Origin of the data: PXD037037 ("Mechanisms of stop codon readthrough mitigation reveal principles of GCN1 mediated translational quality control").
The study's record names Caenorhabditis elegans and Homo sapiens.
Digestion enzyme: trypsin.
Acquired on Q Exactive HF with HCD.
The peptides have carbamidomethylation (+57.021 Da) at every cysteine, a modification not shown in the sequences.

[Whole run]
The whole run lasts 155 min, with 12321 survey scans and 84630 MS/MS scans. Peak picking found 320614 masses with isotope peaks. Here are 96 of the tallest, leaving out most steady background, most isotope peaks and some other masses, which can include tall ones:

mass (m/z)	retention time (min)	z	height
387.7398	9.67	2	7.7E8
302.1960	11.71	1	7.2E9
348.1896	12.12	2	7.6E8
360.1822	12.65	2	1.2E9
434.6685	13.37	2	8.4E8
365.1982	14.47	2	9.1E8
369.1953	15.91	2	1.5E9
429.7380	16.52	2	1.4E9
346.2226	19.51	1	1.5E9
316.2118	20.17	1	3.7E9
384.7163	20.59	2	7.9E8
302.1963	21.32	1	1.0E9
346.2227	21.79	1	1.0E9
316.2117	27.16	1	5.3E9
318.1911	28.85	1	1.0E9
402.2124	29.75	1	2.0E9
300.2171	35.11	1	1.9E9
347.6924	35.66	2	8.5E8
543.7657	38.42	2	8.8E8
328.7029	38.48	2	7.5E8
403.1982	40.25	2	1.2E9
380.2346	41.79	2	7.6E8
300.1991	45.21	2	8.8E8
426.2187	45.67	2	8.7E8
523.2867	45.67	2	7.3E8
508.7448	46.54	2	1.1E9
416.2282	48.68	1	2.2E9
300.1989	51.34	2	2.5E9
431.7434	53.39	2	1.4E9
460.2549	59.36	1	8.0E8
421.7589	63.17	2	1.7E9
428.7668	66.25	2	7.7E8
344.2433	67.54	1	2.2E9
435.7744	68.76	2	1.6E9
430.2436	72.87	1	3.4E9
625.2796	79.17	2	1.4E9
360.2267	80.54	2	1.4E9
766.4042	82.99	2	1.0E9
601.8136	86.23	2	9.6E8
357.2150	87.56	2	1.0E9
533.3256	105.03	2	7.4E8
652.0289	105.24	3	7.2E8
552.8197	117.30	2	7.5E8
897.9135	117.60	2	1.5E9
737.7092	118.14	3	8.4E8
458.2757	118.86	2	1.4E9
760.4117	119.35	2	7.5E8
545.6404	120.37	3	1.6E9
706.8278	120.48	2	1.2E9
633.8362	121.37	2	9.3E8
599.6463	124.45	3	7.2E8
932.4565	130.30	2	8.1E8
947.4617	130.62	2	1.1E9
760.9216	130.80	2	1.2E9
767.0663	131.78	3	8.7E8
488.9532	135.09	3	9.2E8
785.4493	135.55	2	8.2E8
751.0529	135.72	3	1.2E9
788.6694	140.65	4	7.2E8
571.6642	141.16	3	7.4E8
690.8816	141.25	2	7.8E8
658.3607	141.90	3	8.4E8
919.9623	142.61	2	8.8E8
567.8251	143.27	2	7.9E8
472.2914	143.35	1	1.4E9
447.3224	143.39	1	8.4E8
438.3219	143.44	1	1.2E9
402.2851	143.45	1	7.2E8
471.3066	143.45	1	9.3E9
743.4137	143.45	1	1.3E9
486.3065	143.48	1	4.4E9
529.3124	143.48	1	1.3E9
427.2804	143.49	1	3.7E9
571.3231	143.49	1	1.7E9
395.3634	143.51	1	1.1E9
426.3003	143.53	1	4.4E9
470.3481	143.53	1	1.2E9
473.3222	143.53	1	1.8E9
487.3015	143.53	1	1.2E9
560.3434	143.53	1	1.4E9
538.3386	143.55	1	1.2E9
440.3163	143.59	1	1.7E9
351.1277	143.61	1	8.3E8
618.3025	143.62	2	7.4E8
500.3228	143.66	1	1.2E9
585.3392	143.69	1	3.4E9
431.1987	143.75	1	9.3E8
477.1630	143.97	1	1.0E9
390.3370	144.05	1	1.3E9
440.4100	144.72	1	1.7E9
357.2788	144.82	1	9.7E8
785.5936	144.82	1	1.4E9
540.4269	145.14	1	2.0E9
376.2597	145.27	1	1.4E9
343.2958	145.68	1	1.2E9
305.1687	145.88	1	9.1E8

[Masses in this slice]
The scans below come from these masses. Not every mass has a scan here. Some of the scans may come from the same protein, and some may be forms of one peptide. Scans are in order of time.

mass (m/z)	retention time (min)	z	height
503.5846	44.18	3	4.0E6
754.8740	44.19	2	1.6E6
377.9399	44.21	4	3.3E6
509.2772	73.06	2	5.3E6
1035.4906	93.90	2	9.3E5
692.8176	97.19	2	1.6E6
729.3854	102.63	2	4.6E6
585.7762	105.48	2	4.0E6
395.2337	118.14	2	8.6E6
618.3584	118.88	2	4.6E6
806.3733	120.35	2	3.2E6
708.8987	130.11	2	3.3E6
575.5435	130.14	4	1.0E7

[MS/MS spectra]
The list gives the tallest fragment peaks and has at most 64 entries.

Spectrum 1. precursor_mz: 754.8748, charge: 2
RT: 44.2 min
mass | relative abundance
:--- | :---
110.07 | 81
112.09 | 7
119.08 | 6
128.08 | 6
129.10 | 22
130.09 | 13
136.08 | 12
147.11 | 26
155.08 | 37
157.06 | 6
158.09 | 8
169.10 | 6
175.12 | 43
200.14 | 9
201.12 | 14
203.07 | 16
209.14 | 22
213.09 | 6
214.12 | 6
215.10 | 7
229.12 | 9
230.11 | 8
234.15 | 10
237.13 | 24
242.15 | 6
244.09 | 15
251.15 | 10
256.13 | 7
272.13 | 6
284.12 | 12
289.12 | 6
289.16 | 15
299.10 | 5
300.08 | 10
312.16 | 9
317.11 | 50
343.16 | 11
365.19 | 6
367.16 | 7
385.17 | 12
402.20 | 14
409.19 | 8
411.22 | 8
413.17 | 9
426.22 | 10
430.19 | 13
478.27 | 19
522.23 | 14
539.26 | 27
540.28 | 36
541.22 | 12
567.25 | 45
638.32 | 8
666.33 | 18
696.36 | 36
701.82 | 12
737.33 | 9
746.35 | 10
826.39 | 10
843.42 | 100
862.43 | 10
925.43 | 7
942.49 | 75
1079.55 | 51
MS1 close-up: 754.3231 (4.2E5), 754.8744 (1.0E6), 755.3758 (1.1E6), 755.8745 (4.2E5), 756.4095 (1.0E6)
Proposed peptide: SDNIHVFGNVHNR
Match confidence: confident
Fragment ions:
843.42: y7
110.07: Imm-H
942.49: y8
1079.55: y9
317.11: b3
567.25: b5
175.12: y1
540.28: y9^2+
696.36: y6
539.26: a5
237.13: internal HV
209.14: internal HV-CO
666.33: b6
203.07: b2
289.16: y2
402.20: a4
430.19: b4
343.16: internal DNI
251.15: internal IH
746.35: precursor-NH3^2+
300.08: b3-NH3
426.22: y3
826.39: y7-NH3
413.17: b4-NH3
158.09: y1-NH3
638.32: a6
112.09: Imm-R-NH3
365.19: internal NIH
289.12: a3
272.13: y2-NH3
214.12: internal NV
299.10: b3-H2O

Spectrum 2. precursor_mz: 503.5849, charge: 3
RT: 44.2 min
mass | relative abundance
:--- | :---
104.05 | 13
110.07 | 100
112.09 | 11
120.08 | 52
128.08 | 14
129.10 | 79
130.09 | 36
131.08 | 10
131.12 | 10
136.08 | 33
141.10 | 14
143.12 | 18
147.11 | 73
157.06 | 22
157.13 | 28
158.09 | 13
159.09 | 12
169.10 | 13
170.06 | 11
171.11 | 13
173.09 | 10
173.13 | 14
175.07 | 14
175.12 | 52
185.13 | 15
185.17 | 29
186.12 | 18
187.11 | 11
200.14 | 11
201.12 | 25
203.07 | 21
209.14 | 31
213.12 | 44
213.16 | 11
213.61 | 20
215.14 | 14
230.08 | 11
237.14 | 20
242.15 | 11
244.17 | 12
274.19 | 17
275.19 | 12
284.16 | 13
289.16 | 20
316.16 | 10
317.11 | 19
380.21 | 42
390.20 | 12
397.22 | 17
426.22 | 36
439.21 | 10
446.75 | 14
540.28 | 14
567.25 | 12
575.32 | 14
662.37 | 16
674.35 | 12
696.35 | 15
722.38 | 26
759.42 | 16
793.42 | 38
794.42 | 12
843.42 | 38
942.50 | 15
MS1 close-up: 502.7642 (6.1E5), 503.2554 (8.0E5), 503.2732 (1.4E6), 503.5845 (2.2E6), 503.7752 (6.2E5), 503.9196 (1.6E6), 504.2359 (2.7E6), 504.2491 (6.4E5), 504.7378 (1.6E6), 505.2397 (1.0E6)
Same neutral mass as scan 1, at another charge and at about the same time. Shared peaks include scan 1's b5, y1, y2, y3, y6, y7, y8 and y9^2+.
Proposed peptide: SDNIHVFGNVHNR
Match confidence: confident
Fragment ions:
110.07: Imm-H
175.12: y1
120.08: Imm-F
843.42: y7
426.22: y3
203.07: b2
289.16: y2
213.61: y3^2+
317.11: b3
942.50: y8
696.35: y6
175.07: a2
540.28: y9^2+
158.09: y1-NH3
567.25: b5
112.09: Imm-R-NH3

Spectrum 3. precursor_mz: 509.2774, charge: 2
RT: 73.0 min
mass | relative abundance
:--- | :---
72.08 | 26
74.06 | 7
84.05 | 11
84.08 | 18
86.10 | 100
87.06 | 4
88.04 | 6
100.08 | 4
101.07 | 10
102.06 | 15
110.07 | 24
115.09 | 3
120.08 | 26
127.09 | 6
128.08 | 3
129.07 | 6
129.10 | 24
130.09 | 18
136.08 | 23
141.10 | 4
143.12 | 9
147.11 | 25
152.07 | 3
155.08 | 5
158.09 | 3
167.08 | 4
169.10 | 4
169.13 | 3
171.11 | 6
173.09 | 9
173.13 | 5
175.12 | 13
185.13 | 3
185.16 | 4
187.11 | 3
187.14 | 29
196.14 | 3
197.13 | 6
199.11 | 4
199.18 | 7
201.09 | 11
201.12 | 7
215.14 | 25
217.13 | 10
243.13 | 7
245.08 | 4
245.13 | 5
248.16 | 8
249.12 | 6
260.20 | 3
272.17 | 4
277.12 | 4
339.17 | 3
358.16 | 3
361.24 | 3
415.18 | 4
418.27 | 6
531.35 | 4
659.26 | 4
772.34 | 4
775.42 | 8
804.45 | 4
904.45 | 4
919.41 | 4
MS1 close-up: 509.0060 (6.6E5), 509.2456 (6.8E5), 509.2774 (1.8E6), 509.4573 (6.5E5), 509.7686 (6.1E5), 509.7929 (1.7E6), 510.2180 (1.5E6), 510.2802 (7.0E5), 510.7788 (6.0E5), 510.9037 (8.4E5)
Proposed peptide: LEDELGLTK
Match confidence: confident
Fragment ions:
86.10: Imm-L/I
147.11: y1
215.14: a2
129.10: y1-H2O
84.08: Imm-K-NH3
130.09: y1-NH3
102.06: Imm-E
84.05: Imm-E-H2O
775.42: y7
248.16: y2
201.12: y4-NH3^2+
74.06: Imm-T
243.13: b2
418.27: y4
88.04: Imm-D
904.45: y8
531.35: y5
415.18: internal DELG
361.24: y3
358.16: b3

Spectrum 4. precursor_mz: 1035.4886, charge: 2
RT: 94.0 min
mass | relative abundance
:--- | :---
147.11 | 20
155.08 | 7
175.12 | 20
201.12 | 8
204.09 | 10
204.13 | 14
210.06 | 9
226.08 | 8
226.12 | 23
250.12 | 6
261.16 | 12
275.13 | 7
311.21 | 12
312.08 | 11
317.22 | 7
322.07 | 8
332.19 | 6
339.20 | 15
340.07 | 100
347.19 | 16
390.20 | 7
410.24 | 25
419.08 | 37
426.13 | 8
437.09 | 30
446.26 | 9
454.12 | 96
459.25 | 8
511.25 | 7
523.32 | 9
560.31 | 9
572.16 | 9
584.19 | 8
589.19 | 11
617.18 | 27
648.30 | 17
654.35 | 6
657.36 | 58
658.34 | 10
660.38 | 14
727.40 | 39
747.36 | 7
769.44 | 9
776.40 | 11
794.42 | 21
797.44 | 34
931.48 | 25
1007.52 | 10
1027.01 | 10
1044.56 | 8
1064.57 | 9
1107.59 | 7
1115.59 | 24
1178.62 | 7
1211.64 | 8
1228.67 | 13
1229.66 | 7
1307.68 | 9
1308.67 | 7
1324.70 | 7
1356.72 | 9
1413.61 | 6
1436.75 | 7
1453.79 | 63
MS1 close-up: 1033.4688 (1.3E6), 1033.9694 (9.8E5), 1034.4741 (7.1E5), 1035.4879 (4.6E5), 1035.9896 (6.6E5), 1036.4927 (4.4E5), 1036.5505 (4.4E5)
Proposed peptide: unknown
Seems to contain ions of: KIEEHNTLVFIVSNDANK, charge 2, m/z 1036.05; its peaks: y1 147.11, y2 261.16, y3 332.19, y7 747.36, y9 1007.52, b9 1064.57, b10 1211.64

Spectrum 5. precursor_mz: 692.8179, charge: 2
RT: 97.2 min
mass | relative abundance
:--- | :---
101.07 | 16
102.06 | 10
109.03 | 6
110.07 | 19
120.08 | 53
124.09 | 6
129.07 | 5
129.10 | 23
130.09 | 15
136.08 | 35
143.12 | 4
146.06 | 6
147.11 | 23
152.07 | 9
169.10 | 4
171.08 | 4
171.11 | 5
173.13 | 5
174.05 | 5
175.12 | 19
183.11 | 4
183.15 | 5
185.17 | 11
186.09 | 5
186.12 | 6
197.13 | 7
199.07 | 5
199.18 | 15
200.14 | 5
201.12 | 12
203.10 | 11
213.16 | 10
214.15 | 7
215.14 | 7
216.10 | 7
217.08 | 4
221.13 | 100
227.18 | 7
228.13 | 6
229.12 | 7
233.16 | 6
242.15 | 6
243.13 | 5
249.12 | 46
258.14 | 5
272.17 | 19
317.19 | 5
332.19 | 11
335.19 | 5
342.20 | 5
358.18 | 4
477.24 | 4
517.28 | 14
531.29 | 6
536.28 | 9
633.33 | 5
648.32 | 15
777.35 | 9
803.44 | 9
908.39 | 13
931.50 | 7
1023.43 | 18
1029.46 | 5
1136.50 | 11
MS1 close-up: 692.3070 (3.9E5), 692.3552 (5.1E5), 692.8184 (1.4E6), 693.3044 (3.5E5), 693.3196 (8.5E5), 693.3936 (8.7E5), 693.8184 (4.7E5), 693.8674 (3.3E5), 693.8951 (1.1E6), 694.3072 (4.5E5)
Proposed peptide: TFIDMEMGQNAK
Match confidence: confident
Fragment ions:
221.13: a2
120.08: Imm-F
249.12: b2
129.10: y1-H2O
147.11: y1
1023.43: y9
101.07: Imm-Q
648.32: y6
130.09: y1-NH3
517.28: y5
908.39: y8
201.12: y2-NH3
1136.50: y10
332.19: y3
102.06: Imm-E
777.35: y7
200.14: y2-H2O
186.09: internal GQ
477.24: b4

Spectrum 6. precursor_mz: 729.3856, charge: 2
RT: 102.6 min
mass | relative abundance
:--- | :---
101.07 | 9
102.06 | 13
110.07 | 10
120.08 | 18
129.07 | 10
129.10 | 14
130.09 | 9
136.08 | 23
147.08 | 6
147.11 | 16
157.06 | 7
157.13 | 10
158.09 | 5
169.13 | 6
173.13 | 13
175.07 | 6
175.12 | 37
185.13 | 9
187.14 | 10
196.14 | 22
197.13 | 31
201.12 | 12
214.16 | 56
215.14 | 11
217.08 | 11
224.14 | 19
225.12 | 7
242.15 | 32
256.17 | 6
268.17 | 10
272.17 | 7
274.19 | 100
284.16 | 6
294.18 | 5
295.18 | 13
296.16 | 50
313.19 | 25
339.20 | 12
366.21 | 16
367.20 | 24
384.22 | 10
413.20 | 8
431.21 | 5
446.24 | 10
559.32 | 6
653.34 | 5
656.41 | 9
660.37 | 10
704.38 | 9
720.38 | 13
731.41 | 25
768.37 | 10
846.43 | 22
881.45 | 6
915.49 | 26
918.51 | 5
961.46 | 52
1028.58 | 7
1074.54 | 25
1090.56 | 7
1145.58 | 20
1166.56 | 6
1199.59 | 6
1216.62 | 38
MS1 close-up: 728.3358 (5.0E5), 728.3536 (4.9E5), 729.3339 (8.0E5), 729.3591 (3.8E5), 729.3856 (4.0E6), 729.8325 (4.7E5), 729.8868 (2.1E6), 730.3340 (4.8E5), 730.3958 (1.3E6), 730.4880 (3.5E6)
Proposed peptide: QLAAIDDATIGDVR
Match confidence: confident
Fragment ions:
274.19: y2
214.16: a2
961.46: y9
296.16: b3-NH3
1216.62: y12
175.12: y1
242.15: b2
197.13: internal TI-H2O
313.19: b3
731.41: y7
1074.54: y10
367.20: b4-NH3
846.43: y8
1145.58: y11
224.14: b2-H2O
366.21: b4-H2O
720.38: precursor-H2O^2+
295.18: b3-H2O
215.14: internal TI
384.22: b4
157.13: internal LA-CO
187.14: internal TI-CO
660.37: y6
446.24: y4
185.13: internal LA
101.07: a1
225.12: b2-NH3
256.17: internal LAA
1199.59: y12-NH3
559.32: y5
158.09: y1-NH3

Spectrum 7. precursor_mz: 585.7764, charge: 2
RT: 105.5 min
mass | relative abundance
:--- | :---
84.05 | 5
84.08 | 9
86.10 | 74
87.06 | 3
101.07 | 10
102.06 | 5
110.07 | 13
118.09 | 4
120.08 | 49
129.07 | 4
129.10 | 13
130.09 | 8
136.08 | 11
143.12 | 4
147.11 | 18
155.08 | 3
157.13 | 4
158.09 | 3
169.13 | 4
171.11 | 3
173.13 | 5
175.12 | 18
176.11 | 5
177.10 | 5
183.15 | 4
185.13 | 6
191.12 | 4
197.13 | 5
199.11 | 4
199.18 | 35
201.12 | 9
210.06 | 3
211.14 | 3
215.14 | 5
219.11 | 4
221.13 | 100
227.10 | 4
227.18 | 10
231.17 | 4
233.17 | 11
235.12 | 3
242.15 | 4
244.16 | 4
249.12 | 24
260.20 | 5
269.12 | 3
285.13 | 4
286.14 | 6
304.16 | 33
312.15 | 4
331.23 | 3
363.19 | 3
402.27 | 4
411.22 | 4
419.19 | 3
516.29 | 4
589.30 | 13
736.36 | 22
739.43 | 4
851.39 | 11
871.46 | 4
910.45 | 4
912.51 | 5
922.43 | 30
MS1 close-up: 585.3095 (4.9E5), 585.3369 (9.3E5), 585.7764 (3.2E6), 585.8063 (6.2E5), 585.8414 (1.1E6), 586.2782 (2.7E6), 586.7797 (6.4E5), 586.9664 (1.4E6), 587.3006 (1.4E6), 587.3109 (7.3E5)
Proposed peptide: TFADFGLDER
Match confidence: confident
Fragment ions:
221.13: a2
86.10: Imm-L/I
120.08: Imm-F
304.16: y2
922.43: y8
249.12: b2
736.36: y6
175.12: y1
589.30: y5
851.39: y7
286.14: internal GLD
84.05: Imm-E-H2O
102.06: Imm-E
143.12: internal GL-CO
191.12: internal FA-CO
219.11: internal FA
158.09: y1-NH3
171.11: internal GL
419.19: y3

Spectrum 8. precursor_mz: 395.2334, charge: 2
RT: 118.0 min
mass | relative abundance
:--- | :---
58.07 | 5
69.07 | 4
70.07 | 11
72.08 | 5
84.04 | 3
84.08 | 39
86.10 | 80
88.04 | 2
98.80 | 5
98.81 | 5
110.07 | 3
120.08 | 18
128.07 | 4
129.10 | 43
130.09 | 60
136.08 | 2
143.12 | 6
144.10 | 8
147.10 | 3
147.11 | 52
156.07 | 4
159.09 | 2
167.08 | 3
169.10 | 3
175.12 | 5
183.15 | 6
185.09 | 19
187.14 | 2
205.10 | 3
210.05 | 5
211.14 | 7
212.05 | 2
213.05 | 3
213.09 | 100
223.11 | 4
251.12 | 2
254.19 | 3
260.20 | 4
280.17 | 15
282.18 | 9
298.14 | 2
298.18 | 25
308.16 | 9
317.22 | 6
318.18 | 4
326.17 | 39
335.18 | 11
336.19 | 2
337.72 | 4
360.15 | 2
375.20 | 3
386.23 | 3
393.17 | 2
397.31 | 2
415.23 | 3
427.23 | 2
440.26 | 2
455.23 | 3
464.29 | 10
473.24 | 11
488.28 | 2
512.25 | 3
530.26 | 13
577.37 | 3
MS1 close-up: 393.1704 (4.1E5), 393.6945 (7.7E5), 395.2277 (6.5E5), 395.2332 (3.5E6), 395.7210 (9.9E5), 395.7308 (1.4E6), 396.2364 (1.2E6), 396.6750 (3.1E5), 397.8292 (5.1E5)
Proposed peptide: unidentified

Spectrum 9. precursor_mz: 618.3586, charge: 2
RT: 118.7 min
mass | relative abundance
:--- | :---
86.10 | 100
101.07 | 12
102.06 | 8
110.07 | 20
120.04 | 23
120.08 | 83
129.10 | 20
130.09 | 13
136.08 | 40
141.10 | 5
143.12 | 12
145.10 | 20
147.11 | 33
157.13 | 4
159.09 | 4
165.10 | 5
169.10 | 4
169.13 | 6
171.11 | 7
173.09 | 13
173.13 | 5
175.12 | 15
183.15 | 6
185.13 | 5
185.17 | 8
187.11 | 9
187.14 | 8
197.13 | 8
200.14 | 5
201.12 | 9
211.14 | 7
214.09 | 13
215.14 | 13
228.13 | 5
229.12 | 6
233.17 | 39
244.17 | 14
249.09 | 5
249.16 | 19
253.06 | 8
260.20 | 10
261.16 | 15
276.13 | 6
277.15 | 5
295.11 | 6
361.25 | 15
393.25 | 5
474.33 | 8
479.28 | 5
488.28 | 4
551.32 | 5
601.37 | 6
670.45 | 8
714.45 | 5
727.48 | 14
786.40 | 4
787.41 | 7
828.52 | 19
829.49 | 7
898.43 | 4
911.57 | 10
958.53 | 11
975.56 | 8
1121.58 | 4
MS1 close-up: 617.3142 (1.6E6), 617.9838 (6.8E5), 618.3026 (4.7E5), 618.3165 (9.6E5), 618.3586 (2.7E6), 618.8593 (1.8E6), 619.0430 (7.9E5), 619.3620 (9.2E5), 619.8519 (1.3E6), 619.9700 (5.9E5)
Proposed peptide: LFM(+15.99)TGPVITIK
Match confidence: confident
Fragment ions:
86.10: Imm-L/I
120.08: Imm-F
233.17: a2
147.11: y1
129.10: y1-H2O
828.52: y8
361.25: y3
261.16: b2
727.48: y7
130.09: y1-NH3
215.14: internal IT
958.53: y9-NH3
260.20: y2
187.14: internal IT-CO
670.45: y6
474.33: y4
197.13: internal PV
975.56: y9
169.13: internal PV-CO
295.11: internal FM(+15.99)
249.09: internal M(+15.99)T
479.28: y9-H2O^2+
488.28: y9^2+

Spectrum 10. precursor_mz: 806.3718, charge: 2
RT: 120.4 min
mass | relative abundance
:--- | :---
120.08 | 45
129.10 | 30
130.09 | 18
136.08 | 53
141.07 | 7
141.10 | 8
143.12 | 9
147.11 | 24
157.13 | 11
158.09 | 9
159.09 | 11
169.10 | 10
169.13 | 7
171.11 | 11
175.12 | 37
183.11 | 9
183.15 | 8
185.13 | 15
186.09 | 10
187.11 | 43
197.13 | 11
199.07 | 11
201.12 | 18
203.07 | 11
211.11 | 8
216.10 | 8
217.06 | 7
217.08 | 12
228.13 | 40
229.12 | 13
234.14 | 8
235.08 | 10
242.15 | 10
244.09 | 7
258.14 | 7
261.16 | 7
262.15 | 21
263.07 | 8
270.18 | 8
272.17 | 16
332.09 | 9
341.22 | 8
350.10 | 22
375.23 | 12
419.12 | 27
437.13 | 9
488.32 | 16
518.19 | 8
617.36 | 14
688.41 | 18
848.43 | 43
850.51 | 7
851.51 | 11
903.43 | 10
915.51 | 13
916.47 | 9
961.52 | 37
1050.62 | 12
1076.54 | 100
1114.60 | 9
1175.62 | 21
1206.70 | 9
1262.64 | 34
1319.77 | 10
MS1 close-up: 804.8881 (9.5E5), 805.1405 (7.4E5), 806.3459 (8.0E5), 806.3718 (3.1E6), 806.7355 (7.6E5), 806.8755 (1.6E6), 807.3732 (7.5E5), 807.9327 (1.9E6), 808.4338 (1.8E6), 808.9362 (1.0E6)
Proposed peptide: SDM(+15.99)SVDLCAELLSR
Match confidence: confident
Fragment ions:
1076.54: y9
187.11: internal SV
848.43: y7
961.52: y8
175.12: y1
1262.64: y11
419.12: b4-H2O
350.10: b3
262.15: y2
1175.62: y10
688.41: y6
201.12: internal LS
488.32: y4
617.36: y5
229.12: internal DL
375.23: y3
203.07: b2
235.08: internal M(+15.99)S
169.10: internal SV-H2O
158.09: y1-NH3
437.13: b4
332.09: b3-H2O
183.11: internal LS-H2O
263.07: internal DM(+15.99)
518.19: b5-H2O
217.06: internal M(+15.99)S-H2O

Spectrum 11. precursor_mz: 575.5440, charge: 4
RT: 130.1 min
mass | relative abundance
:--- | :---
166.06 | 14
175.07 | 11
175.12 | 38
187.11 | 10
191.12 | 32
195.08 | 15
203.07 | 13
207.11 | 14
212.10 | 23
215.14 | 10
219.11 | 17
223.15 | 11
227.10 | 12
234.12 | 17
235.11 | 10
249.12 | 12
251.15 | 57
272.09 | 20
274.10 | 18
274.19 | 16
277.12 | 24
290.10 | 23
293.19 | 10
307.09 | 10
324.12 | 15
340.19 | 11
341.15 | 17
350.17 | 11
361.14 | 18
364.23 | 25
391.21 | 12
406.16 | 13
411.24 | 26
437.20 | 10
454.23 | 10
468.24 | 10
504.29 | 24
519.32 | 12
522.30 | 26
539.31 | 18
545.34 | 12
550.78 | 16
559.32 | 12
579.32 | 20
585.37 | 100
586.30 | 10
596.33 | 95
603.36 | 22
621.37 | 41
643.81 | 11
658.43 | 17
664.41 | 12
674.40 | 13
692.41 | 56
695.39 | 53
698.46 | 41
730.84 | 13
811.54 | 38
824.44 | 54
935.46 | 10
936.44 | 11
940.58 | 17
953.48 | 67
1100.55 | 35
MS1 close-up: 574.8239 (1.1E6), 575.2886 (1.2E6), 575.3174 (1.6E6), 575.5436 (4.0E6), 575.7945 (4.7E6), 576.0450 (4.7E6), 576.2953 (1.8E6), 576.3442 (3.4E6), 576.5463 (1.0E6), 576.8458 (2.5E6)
Proposed peptide: IHLGTVAFSSDAFEEVGQHVR
Match confidence: confident
Fragment ions:
596.33: y5
953.48: y8
251.15: b2
692.41: b7
824.44: y7
695.39: y6
621.37: b6
175.12: y1
1100.55: y9
191.12: internal AF-CO
522.30: b5
411.24: y3
364.23: b3
504.29: b5-H2O
277.12: internal FE
290.10: internal SSD
603.36: b6-H2O
272.09: internal SSD-H2O
539.31: y4
361.14: internal SSDA
274.10: internal SDA
219.11: internal AF
550.78: y9^2+
274.19: y2
207.11: internal FS-CO
203.07: internal SD
730.84: y13^2+
674.40: b7-H2O
406.16: internal FEE
249.12: internal FE-CO
664.41: a7
223.15: a2
643.81: y11^2+
175.07: internal SS
936.44: y8-NH3
468.24: y8-H2O^2+
586.30: y10^2+
235.11: internal FS
935.46: y8-H2O
Looks chimeric with: NPELLPLISR, charge 2, m/z 576.34; its peaks: b2 212.10, b3 341.15, b4 454.23, y5 585.37, y6 698.46, y7 811.54, y8 940.58

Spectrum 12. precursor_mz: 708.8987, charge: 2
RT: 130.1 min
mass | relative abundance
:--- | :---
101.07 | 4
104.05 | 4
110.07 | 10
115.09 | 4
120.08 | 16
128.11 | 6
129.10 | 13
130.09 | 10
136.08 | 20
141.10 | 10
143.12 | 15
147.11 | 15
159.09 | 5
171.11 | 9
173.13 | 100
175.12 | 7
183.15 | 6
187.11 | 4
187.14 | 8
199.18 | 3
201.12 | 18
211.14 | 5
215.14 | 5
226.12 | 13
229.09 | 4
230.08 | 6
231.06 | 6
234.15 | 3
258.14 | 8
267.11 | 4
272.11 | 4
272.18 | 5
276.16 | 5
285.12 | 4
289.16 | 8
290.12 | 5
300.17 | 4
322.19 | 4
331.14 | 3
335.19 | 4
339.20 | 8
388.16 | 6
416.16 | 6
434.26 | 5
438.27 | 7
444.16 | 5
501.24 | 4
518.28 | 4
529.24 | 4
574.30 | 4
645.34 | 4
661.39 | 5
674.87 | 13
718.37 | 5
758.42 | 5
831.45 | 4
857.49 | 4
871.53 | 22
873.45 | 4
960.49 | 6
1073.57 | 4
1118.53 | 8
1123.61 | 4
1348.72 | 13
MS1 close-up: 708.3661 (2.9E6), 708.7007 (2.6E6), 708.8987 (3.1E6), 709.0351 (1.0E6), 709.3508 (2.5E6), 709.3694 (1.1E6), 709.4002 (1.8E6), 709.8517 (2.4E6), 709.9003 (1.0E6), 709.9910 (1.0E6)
Proposed peptide: GIGNGFPLGAVVTSK
Match confidence: confident
Fragment ions:
871.53: y9
120.08: Imm-F
143.12: a2
147.11: y1
129.10: y1-H2O
130.09: y1-NH3
171.11: b2
339.20: internal PLGA
438.27: internal PLGAV
661.39: y7
434.26: y4
529.24: b6-NH3
335.19: y3
229.09: internal GNG
234.15: y2

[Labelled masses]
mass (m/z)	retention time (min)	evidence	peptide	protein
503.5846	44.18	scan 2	SDNIHVFGNVHNR	tat-5
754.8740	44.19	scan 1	SDNIHVFGNVHNR	tat-5
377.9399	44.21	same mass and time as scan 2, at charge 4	SDNIHVFGNVHNR	tat-5
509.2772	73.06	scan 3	LEDELGLTK	nck-1
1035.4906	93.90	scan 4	no label	-
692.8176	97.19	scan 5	TFIDMEMGQNAK	gpdh-3
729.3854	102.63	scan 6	QLAAIDDATIGDVR	Alanine--glyoxylate aminotransferase 2, mitochondrial (O02158)
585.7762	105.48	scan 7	TFADFGLDER	C24H12.4
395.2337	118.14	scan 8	no label	-
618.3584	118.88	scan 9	LFM(+15.99)TGPVITIK	C24H12.4
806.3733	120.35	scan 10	SDM(+15.99)SVDLCAELLSR	pbs-6
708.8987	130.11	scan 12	GIGNGFPLGAVVTSK	Alanine--glyoxylate aminotransferase 2, mitochondrial (O02158)
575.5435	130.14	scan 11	IHLGTVAFSSDAFEEVGQHVR	tat-5

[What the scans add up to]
- Scans 1, 2 and 11: 2 peptides of Probable phospholipid-transporting ATPase tat-5 (tat-5, G5EBH1). These scans cover residues 457-477 and 724-736 of its 1074 residues.
- Scans 6 and 12: 2 peptides of Alanine--glyoxylate aminotransferase 2, mitochondrial (CELE_T09B4.8, O02158). These scans cover residues 291-305 and 356-369 of its 444 residues.
- Scans 7 and 9: 2 peptides of RNA helicase (C24H12.4, O17157). These scans cover residues 90-99 and 288-298 of its 634 residues.